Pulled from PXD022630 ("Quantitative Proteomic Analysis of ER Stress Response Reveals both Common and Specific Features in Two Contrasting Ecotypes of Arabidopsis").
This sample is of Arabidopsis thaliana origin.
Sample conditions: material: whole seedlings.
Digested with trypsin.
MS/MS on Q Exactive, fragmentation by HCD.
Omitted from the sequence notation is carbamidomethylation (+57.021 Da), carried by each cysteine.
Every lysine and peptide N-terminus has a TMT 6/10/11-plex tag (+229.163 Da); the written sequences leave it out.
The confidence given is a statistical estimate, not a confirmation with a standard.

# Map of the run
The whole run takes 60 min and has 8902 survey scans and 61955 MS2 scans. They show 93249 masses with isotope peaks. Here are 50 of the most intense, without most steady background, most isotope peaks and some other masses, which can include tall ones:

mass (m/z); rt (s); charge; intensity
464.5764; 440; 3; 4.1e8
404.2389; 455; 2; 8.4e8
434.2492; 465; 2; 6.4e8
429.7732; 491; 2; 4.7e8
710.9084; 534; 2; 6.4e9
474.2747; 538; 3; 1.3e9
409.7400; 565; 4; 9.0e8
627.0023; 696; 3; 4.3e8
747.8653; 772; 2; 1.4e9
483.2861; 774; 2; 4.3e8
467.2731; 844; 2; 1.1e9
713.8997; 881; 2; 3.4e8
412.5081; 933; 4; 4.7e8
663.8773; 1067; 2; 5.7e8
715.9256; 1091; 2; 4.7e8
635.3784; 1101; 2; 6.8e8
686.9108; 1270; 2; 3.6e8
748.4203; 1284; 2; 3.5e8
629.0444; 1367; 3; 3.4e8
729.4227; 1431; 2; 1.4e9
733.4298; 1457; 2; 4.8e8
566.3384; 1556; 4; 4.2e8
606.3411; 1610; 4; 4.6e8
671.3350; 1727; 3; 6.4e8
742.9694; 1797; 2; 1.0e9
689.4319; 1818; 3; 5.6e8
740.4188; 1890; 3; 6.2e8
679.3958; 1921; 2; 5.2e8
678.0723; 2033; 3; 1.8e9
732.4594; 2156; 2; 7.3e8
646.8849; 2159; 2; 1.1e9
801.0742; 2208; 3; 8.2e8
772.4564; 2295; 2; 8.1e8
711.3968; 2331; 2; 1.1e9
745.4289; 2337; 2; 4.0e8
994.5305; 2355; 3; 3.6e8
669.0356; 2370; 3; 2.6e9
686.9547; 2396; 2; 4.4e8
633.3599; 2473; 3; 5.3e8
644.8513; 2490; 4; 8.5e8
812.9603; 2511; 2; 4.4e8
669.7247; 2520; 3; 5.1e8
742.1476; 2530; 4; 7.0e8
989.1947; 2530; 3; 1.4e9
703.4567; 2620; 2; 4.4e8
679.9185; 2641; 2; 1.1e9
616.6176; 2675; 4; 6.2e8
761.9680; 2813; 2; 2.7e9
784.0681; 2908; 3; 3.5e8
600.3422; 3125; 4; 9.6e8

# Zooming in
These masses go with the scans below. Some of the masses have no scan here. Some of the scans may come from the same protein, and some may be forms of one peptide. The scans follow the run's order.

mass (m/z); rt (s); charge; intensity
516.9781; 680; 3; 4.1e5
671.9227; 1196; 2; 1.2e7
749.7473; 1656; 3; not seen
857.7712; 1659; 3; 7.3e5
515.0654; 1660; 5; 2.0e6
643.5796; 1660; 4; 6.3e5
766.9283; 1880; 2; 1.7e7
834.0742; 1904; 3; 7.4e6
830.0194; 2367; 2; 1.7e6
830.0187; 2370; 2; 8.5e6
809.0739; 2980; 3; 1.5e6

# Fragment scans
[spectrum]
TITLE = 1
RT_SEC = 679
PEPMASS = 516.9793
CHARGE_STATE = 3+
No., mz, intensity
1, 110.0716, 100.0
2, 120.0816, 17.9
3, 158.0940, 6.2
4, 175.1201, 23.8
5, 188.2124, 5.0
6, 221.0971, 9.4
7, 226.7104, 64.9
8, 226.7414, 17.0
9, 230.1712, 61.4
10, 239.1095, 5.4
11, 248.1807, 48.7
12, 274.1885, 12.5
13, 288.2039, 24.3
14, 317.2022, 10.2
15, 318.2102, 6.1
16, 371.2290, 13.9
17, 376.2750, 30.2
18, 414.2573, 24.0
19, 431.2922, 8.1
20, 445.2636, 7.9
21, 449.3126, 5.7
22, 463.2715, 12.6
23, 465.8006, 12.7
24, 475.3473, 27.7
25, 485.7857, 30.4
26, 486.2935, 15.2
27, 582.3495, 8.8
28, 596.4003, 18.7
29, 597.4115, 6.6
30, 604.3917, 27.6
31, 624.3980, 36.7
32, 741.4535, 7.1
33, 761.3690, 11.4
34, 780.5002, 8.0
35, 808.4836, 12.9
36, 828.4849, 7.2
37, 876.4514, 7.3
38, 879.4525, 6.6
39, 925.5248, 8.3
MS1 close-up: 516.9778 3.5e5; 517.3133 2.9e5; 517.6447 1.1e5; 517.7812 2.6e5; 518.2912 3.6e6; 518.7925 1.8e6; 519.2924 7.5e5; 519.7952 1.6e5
Best candidate: PSPIPSHEVK
Match confidence: 0.90
Labelled peaks: immonium H = 110.0716, cleaved tag = 230.1712, y4^2 = 371.2290, y1 = 376.2750, b2 = 414.2573, y6^2 = 463.2715, y2 = 475.3473, a4 = 596.4003, a4 iso1 = 597.4115, y3 = 604.3917, b4 = 624.3980, y4 = 741.4535, b6 = 808.4836, y5 = 828.4849, y6 = 925.5248

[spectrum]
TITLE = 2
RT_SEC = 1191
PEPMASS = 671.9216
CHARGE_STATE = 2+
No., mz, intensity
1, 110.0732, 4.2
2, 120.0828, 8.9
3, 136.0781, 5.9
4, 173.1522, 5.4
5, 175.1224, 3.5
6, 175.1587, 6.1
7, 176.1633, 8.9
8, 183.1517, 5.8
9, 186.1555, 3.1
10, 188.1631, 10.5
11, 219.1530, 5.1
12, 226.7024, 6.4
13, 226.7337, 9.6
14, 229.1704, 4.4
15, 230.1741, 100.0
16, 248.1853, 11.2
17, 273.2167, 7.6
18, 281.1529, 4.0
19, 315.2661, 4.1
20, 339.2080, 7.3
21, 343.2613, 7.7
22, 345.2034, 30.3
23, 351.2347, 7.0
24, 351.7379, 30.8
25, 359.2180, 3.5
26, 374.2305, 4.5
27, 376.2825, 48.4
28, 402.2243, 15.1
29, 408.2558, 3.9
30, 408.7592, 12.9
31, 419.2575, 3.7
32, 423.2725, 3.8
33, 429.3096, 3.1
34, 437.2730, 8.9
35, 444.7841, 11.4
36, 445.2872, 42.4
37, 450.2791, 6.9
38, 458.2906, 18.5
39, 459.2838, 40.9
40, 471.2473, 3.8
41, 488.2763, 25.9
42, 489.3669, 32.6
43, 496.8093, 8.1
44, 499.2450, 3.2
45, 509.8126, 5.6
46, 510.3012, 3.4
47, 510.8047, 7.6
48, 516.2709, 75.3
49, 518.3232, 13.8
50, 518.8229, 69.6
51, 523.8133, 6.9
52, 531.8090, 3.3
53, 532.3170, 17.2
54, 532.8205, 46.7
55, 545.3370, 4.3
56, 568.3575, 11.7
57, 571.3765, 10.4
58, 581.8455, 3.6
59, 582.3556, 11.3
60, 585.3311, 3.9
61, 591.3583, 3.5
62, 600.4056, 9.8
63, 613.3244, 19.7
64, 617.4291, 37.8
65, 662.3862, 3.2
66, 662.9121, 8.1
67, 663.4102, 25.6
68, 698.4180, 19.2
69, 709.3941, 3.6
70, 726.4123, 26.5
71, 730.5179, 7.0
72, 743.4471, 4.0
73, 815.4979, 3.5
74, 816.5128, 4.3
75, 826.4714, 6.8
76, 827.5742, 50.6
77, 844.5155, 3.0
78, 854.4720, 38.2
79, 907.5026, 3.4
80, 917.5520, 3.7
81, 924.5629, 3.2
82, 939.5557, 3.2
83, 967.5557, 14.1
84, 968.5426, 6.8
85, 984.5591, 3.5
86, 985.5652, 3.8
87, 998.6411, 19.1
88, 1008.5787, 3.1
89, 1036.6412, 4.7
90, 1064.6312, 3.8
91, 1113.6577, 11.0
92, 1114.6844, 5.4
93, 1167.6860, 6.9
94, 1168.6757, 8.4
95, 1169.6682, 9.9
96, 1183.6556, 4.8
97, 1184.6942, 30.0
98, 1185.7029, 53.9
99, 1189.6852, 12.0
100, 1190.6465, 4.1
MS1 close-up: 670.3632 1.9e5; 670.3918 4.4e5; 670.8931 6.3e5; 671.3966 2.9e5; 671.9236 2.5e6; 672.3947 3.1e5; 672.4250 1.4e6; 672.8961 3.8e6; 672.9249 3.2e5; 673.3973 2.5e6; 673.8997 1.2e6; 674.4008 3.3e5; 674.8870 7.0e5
Best candidate: DGNPIQLK
Match confidence: 0.99
Labelled peaks: cleaved tag = 230.1741, internal PIQ = 339.2080, b1 = 345.2034, a2 = 374.2305, y1 = 376.2825, b2 = 402.2243, a3 = 488.2763, y2 = 489.3669, b3-NH3 = 499.2450, b3 = 516.2709, a4 = 585.3311, y3-NH3 = 600.4056, b4 = 613.3244, y3 = 617.4291, parent-H2O^2 = 662.9121, parent-NH3^2 = 663.4102, a5 = 698.4180, b5 = 726.4123, y4 = 730.5179, a6 = 826.4714, y5 = 827.5742, b6 = 854.4720, a7 = 939.5557, b7 = 967.5557, b7 iso1 = 968.5426, y7 = 998.6411

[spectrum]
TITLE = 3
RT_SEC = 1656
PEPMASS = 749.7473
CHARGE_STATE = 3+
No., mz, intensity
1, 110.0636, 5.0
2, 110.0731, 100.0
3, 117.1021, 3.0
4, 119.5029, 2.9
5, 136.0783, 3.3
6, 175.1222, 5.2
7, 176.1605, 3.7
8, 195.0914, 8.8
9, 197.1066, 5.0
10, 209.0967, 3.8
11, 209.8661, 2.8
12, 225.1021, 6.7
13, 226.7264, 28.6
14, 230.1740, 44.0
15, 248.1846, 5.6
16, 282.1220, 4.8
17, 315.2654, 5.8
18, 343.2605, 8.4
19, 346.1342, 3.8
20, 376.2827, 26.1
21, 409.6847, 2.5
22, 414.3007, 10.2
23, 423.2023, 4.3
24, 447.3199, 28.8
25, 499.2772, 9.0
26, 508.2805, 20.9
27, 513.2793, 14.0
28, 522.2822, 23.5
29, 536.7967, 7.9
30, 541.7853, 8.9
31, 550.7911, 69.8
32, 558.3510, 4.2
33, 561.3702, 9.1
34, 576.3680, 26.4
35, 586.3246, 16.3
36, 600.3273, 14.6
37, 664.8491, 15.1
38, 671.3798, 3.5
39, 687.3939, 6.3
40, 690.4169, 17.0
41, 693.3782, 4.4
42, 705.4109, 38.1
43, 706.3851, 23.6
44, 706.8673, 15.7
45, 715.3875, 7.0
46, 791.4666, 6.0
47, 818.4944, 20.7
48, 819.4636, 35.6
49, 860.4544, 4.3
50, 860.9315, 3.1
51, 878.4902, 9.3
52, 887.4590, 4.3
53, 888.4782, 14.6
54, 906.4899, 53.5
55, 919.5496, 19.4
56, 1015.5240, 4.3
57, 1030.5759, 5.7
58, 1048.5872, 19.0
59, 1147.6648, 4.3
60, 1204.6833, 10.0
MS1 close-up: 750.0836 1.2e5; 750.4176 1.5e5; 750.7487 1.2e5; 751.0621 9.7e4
Best candidate: LAFEESHGVETLEEAK
Match confidence: 0.99
Labelled peaks: immonium H = 110.0731, internal HG = 195.0914, internal SH-CO = 197.1066, internal SH = 225.1021, cleaved tag = 230.1740, internal SHG = 282.1220, a1 = 315.2654, b1 = 343.2605, internal EES = 346.1342, y1 = 376.2827, b2 = 414.3007, internal HGVE = 423.2023, y2 = 447.3199, b7-H2O^2 = 513.2793, b7^2 = 522.2822, b8-H2O^2 = 541.7853, b8^2 = 550.7911, y3-H2O = 558.3510, b3 = 561.3702, y3 = 576.3680, b9^2 = 600.3273, b10^2 = 664.8491, y10^2 = 671.3798, y4-H2O = 687.3939, b4 = 690.4169, y4 = 705.4109, y11-NH3^2 = 706.3851, b11^2 = 715.3875, a5 = 791.4666, y5 = 818.4944, b5 = 819.4636, a6 = 878.4902, b6-H2O = 888.4782, b6 = 906.4899, y6 = 919.5496, y7-H2O = 1030.5759, y7 = 1048.5872, y8 = 1147.6648, y9 = 1204.6833

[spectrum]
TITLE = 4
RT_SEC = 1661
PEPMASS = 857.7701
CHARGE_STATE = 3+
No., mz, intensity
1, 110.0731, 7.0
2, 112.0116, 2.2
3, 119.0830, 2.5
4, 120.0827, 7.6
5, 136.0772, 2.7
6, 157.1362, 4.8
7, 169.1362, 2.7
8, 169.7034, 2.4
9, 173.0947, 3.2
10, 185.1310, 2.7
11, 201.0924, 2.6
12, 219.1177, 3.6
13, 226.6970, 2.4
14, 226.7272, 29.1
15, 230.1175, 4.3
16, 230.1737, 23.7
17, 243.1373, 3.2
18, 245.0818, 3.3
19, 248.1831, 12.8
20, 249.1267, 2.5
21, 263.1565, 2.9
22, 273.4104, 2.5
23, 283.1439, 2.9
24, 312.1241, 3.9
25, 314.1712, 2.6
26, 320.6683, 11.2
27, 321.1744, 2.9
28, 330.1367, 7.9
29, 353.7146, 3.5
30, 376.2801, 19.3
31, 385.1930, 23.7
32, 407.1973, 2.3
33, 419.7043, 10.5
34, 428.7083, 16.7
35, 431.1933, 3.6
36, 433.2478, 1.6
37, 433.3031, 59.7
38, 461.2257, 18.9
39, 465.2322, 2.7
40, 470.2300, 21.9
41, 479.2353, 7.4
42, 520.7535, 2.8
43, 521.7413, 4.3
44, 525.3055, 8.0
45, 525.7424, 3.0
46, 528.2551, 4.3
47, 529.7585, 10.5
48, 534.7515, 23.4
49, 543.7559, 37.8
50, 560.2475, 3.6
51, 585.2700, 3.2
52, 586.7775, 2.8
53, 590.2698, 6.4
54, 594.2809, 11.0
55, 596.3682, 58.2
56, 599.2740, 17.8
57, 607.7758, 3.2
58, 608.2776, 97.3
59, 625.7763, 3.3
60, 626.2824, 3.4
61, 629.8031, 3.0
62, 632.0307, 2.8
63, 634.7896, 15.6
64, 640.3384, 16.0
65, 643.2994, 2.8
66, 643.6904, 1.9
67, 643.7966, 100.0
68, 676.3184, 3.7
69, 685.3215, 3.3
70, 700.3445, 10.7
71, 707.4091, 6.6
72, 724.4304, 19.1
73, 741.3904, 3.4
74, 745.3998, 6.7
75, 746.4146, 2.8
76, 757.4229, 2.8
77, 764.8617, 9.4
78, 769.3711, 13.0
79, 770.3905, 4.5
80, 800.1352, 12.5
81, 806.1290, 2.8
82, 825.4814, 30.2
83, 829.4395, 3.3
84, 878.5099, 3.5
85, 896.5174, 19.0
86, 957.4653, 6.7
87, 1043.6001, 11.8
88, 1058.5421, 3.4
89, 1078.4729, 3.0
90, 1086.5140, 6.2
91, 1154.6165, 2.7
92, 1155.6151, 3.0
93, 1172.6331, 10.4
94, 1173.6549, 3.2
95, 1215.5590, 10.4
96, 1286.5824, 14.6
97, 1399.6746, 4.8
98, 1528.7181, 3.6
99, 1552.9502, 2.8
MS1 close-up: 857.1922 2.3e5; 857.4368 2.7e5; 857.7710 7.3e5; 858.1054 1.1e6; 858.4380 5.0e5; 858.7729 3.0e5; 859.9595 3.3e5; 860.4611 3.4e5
Best candidate: ASHDESTEEAIEFATQYGK
Match confidence: 0.99
Labelled peaks: immonium H = 110.0731, immonium F = 120.0827, immonium Y = 136.0772, internal AI-CO = 157.1362, internal AT = 173.0947, internal AI = 185.1310, internal EA = 201.0924, internal FA = 219.1177, internal TQ = 230.1175, cleaved tag = 230.1737, internal IE = 243.1373, internal DE = 245.0818, b3^2 = 263.1565, internal EEA-H2O = 312.1241, internal EAI = 314.1712, b4^2 = 320.6683, b4^2 iso1 = 321.1744, internal EEA = 330.1367, y1 = 376.2801, b5^2 = 385.1930, b6-H2O^2 = 419.7043, b6^2 = 428.7083, y2 = 433.3031, b7-H2O^2 = 470.2300, b7^2 = 479.2353, b3 = 525.3055, b8-H2O^2 = 534.7515, b8^2 = 543.7559, y3 = 596.3682, b9-H2O^2 = 599.2740, b9^2 = 608.2776, b10-H2O^2 = 634.7896, b4 = 640.3384, b10^2 = 643.7966, b11^2 = 700.3445, y4-NH3 = 707.4091, y4 = 724.4304, a5 = 741.3904, b12^2 = 764.8617, b5 = 769.3711, y5 = 825.4814, y6-H2O = 878.5099, y6 = 896.5174, b7 = 957.4653, b8 = 1086.5140, y8-H2O = 1154.6165, y8-NH3 = 1155.6151, y8 = 1172.6331, y8 iso1 = 1173.6549, b9 = 1215.5590, b10 = 1286.5824, b11 = 1399.6746, b12 = 1528.7181

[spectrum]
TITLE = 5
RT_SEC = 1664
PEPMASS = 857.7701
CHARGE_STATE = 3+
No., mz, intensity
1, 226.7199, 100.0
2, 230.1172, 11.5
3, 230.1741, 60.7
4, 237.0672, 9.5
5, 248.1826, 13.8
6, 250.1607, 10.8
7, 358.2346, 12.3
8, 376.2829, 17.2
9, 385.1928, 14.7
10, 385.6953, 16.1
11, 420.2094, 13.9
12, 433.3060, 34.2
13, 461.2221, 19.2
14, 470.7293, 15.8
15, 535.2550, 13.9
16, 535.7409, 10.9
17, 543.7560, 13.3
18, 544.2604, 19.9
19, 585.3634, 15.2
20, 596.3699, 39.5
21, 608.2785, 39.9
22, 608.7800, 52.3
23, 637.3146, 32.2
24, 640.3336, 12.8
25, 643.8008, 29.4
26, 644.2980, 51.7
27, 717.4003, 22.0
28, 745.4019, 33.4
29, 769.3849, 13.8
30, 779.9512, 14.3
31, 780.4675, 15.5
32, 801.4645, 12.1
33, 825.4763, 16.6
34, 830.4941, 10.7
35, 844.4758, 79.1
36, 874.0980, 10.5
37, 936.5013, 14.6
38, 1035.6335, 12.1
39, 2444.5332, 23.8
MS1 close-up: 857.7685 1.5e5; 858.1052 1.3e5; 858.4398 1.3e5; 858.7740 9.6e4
Same precursor as scan 4 and at about the same time. Recurring here: scan 4's b5^2, b8^2, b9^2, b10^2, y1, y2, y3 and y5.
Best candidate: ASHDESTEEAIEFATQYGK
Match confidence: 0.99
Labelled peaks: cleaved tag = 230.1741, y1 = 376.2829, b5^2 = 385.1928, y2 = 433.3060, b8^2 = 543.7560, y3 = 596.3699, b9^2 = 608.2785, b9^2 iso1 = 608.7800, b4 = 640.3336, b10^2 = 643.8008, b5 = 769.3849, y5 = 825.4763

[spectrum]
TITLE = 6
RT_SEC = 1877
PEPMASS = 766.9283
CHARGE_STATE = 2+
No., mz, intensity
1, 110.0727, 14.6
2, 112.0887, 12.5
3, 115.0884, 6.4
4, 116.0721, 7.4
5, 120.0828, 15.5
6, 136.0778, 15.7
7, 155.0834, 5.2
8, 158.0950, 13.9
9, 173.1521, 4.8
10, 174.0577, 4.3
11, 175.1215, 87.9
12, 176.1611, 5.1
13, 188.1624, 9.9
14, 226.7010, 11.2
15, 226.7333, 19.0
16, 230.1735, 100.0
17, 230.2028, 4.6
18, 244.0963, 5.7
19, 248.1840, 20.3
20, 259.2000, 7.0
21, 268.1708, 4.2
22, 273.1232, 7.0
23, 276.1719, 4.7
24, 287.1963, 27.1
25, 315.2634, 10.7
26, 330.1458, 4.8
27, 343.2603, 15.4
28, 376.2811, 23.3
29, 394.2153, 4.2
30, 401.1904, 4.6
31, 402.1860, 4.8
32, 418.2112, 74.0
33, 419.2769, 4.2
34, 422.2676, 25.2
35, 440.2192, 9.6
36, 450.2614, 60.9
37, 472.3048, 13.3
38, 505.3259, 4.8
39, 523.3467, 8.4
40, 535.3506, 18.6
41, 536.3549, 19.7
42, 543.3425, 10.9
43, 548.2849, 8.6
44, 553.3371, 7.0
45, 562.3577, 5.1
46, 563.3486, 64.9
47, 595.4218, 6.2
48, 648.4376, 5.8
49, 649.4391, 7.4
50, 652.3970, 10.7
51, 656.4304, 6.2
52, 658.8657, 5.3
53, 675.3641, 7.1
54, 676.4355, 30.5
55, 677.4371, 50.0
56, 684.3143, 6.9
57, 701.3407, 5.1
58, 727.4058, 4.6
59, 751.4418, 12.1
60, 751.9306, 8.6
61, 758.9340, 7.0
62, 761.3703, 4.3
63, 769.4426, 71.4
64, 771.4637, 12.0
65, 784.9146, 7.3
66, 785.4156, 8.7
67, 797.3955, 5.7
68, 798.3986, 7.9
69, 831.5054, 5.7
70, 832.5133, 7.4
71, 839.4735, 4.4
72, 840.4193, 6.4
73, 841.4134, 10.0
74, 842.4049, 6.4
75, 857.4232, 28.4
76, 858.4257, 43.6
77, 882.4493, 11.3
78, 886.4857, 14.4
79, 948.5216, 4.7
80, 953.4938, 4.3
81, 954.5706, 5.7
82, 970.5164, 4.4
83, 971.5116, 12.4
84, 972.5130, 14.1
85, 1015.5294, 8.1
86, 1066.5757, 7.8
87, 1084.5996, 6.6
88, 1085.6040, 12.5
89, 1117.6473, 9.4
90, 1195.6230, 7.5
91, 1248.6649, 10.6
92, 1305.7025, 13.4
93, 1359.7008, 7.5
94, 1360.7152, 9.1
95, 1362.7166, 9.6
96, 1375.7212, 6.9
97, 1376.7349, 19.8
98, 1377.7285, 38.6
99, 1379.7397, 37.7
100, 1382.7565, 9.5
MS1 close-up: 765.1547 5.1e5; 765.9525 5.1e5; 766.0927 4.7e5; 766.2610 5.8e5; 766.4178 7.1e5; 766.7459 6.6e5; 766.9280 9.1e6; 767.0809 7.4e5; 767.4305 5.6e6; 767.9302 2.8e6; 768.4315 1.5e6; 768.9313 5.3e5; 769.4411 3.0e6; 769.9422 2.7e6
Best candidate: GYIIPGLGDAGDR
Match confidence: 0.99
Labelled peaks: immonium R-NH3 = 112.0887, immonium Y = 136.0778, y1-NH3 = 158.0950, y1 = 175.1215, cleaved tag = 230.1735, internal GDA = 244.0963, a1 = 259.2000, internal IPG = 268.1708, y2-NH3 = 273.1232, b1 = 287.1963, y3-NH3 = 330.1458, y4 = 418.2112, a2 = 422.2676, internal PGLGD = 440.2192, b2 = 450.2614, a3 = 535.3506, b3 = 563.3486, a4 = 648.4376, b4 = 676.4355, y9 = 857.4232, y10-NH3 = 953.4938, y10 = 970.5164, y11-NH3 = 1066.5757

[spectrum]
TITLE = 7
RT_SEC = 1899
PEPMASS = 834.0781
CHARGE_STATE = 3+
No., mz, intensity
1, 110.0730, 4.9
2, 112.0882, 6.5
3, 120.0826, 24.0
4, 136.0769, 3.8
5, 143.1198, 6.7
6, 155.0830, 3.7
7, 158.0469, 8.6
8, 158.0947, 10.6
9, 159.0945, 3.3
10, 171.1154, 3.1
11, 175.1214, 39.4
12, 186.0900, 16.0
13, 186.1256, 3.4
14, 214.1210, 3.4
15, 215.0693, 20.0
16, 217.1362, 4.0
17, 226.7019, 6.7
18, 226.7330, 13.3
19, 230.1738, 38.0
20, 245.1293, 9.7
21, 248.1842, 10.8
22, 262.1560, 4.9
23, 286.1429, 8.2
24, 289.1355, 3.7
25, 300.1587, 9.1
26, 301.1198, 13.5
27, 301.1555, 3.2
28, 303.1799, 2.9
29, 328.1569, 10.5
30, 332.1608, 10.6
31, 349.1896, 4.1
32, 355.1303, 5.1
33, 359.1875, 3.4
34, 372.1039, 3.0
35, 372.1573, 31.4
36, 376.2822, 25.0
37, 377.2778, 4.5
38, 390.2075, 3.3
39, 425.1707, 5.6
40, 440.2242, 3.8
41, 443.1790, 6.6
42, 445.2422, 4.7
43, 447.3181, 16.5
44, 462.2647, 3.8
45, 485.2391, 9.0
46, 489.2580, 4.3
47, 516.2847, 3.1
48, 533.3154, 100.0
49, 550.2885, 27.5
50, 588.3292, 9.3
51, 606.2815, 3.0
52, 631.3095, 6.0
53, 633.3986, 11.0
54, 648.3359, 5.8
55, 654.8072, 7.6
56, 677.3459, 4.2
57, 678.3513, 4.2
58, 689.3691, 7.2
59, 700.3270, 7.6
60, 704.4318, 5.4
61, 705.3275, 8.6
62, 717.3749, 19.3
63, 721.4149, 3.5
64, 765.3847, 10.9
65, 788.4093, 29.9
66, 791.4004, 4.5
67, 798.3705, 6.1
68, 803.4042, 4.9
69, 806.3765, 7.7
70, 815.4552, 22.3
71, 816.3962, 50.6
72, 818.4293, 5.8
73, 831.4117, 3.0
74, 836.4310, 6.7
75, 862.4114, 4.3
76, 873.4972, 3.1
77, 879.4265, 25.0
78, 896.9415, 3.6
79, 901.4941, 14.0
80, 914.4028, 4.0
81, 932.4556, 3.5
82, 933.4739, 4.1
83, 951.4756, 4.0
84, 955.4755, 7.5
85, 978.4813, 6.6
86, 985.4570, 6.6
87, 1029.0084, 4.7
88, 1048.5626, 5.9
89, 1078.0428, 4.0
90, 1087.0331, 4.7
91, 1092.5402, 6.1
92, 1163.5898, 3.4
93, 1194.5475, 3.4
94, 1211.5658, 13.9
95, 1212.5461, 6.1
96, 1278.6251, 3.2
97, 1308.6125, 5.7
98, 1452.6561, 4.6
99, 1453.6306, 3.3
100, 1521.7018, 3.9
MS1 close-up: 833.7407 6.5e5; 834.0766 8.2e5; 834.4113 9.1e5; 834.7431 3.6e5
Best candidate: DGSVEALFSGPPEAVDEMHQR
Match confidence: 0.99
Labelled peaks: immonium H = 110.0730, immonium R-NH3 = 112.0882, immonium F = 120.0826, y1-NH3 = 158.0947, y1-NH3 iso1 = 159.0945, y1 = 175.1214, cleaved tag = 230.1738, y4^2 = 286.1429, internal VEA = 300.1587, y2 = 303.1799, b3 = 489.2580, b4 = 588.3292, y10^2 = 606.2815, y11^2 = 654.8072, a5 = 689.3691, y5 = 700.3270, b5 = 717.3749, b6 = 788.4093, a7 = 873.4972, b7 = 901.4941, y7 = 914.4028, y8 = 985.4570, b8 = 1048.5626, b20^2 = 1163.5898, y10-NH3 = 1194.5475, y10 = 1211.5658, y11 = 1308.6125, y13 = 1452.6561

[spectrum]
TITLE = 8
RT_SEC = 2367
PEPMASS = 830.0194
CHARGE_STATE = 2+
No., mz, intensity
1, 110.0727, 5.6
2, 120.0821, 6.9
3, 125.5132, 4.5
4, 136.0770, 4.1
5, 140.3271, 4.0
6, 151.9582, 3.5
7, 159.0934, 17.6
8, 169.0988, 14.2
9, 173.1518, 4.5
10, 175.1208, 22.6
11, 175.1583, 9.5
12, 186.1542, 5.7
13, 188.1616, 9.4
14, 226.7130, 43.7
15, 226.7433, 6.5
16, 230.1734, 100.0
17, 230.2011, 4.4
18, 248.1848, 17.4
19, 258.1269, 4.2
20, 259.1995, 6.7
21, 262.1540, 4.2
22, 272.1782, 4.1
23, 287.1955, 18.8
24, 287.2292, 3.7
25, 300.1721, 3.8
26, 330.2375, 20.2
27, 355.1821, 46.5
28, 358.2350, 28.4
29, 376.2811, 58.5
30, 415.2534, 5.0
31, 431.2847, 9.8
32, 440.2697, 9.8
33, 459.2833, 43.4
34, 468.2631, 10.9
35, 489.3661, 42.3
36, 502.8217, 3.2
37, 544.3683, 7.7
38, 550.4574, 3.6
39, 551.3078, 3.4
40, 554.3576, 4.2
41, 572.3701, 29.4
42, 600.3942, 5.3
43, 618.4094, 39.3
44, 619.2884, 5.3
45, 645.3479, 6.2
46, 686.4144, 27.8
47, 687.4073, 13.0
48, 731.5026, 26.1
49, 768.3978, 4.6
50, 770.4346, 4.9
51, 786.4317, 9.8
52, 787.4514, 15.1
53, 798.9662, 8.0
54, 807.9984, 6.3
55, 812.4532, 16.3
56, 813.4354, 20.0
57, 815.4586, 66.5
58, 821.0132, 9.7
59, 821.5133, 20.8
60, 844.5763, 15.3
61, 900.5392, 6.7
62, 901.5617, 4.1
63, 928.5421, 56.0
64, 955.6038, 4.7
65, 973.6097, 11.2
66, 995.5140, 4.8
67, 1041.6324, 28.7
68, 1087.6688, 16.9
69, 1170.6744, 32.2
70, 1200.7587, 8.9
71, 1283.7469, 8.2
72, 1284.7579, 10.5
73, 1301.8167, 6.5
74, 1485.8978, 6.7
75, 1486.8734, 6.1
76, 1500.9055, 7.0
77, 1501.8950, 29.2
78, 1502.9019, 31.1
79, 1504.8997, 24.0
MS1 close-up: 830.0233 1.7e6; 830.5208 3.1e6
Best candidate: GATLNELIELK
Match confidence: 0.99
Labelled peaks: cleaved tag = 230.1734, a1 = 259.1995, b1 = 287.1955, a2 = 330.2375, b2 = 358.2350, y1 = 376.2811, a3 = 431.2847, b3 = 459.2833, y2 = 489.3661, a4 = 544.3683, b4-H2O = 554.3576, b4 = 572.3701, y3-H2O = 600.3942, y3 = 618.4094, b5 = 686.4144, b5 iso1 = 687.4073, y4 = 731.5026, b6 = 815.4586, parent-H2O^2 = 821.0132, parent-NH3^2 = 821.5133, y5 = 844.5763, a7 = 900.5392, b7 = 928.5421, y6-H2O = 955.6038, b8 = 1041.6324, y7 = 1087.6688, b9 = 1170.6744, y8 = 1200.7587, b10 = 1283.7469, b10 iso1 = 1284.7579, y9 = 1301.8167

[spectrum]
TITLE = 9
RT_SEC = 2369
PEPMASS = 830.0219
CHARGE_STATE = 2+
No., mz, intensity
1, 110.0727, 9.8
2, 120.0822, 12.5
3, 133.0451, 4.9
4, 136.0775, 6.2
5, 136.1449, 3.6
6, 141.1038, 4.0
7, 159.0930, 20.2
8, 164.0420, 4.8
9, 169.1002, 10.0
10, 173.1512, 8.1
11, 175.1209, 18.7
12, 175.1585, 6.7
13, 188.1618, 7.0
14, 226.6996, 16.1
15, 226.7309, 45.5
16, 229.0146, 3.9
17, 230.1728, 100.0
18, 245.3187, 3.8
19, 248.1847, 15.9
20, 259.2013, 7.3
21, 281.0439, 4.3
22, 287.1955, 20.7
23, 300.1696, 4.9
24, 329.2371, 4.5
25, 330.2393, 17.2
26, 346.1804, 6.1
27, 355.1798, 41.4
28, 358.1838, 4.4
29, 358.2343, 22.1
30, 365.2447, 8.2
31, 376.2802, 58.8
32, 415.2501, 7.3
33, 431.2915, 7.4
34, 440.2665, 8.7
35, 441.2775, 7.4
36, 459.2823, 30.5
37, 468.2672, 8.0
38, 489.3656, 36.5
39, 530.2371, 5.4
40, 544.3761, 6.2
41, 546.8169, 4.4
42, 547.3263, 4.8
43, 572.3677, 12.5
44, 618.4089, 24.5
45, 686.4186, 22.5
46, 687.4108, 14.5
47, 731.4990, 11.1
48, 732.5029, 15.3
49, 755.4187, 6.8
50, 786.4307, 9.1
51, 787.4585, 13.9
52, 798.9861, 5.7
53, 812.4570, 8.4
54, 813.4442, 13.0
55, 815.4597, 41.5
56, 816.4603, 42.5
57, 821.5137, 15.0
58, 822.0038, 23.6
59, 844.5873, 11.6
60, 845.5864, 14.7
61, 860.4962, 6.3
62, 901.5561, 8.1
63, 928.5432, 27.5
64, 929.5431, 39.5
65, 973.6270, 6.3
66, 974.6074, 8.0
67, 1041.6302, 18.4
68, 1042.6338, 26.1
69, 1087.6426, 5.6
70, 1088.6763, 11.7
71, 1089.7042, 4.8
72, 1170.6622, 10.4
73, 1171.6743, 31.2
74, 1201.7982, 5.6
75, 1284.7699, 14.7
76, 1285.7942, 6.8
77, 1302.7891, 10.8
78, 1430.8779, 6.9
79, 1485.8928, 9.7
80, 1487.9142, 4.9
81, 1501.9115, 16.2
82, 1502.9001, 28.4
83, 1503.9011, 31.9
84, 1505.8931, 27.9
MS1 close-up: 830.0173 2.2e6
Same precursor as scan 8 and at about the same time. Recurring here: scan 8's b7, b8, b9, y1, y2, y3, y4 and y5.
Best candidate: GATLNELIELK
Match confidence: 0.99
Labelled peaks: cleaved tag = 230.1728, a1 = 259.2013, b1 = 287.1955, a2 = 330.2393, b2 = 358.2343, y1 = 376.2802, a3 = 431.2915, b3-H2O = 441.2775, b3 = 459.2823, y2 = 489.3656, a4 = 544.3761, b4 = 572.3677, y3 = 618.4089, b5 = 686.4186, b5 iso1 = 687.4108, y4 = 731.4990, a6 = 787.4585, b6 = 815.4597, b6 iso1 = 816.4603, parent-NH3^2 = 821.5137, parent-NH3^2 iso1 = 822.0038, y5 = 844.5873, b7 = 928.5432, y6 = 973.6270, b8 = 1041.6302, b9 = 1170.6622, y9-NH3 = 1284.7699, y9-NH3 iso1 = 1285.7942

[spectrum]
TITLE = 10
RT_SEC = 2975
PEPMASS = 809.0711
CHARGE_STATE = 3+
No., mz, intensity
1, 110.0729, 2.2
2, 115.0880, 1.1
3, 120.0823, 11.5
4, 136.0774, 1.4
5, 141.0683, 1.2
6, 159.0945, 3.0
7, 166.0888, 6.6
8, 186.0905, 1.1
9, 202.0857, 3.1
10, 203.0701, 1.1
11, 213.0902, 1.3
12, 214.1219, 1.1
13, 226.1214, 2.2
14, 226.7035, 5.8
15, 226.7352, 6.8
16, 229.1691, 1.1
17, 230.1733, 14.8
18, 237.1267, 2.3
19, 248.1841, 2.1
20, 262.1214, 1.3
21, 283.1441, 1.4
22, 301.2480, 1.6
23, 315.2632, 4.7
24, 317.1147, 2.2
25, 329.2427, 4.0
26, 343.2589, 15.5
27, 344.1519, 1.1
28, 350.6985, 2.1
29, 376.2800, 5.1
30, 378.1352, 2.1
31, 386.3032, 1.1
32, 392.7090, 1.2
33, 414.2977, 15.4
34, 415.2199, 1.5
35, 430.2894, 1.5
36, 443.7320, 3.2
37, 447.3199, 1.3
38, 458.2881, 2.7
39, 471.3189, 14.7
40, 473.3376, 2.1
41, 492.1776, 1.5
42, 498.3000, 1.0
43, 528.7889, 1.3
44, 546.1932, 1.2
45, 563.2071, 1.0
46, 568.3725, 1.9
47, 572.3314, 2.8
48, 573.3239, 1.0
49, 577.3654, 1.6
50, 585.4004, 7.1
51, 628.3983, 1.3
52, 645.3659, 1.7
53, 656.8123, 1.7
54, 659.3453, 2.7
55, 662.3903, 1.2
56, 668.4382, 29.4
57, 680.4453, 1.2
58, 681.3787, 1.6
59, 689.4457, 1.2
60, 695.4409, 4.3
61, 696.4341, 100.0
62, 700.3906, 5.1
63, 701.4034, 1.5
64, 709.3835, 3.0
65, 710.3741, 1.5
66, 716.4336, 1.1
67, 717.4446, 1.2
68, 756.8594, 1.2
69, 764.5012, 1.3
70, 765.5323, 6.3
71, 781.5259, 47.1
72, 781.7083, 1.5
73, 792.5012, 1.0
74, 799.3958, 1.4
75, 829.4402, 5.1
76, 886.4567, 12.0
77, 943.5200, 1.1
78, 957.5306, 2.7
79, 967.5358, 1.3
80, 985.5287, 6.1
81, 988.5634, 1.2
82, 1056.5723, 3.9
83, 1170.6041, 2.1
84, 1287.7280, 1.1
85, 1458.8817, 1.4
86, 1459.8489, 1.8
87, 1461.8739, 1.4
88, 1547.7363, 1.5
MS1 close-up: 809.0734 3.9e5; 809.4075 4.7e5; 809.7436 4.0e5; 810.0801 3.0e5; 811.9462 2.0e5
Best candidate: VENQEGVANFDDILVNSDAF
Match confidence: 0.99
Labelled peaks: immonium F = 120.0823, y1 = 166.0888, cleaved tag = 230.1733, y2 = 237.1267, a1 = 301.2480, b1 = 329.2427, a2 = 430.2894, b2 = 458.2881, b3 = 572.3314, b4 = 700.3906, b4 iso1 = 701.4034, b5 = 829.4402, b6 = 886.4567, a7 = 957.5306, b7 = 985.5287, b8 = 1056.5723, b9 = 1170.6041, b12 = 1547.7363

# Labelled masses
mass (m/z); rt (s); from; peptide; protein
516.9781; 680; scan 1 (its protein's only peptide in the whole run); PSPIPSHEVK; Lung seven transmembrane receptor family protein (Q9C9E6) (rests on one peptide)
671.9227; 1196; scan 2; DGNPIQLK; a variant or close relative of Pyruvate kinase (A0A178UH02)
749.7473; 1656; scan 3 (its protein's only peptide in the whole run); LAFEESHGVETLEEAK; hypothetical protein (A0A7G2DZW6) (rests on one peptide)
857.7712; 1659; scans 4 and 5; ASHDESTEEAIEFATQYGK; Pyruvate kinase (A0A178UH02)
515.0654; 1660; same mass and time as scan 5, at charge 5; ASHDESTEEAIEFATQYGK; Pyruvate kinase (A0A178UH02)
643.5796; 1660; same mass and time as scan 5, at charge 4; ASHDESTEEAIEFATQYGK; Pyruvate kinase (A0A178UH02)
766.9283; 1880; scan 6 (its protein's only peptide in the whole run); GYIIPGLGDAGDR; UPP (rests on one peptide)
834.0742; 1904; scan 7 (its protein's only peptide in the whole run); DGSVEALFSGPPEAVDEMHQR; acylphosphatase (A0A654FXY8) (rests on one peptide)
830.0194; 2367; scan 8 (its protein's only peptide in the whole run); GATLNELIELK; BRIX1-2 (or a close relative) (rests on one peptide)
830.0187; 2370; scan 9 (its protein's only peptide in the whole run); GATLNELIELK; BRIX1-2 (or a close relative) (rests on one peptide)
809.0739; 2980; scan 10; VENQEGVANFDDILVNSDAF; Pyruvate kinase (A0A178UH02)

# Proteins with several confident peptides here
- Scans 2, 4, 5 and 10: 3 peptides of Pyruvate kinase (AXX17_At5g55530, A0A178UH02) or of its close relatives.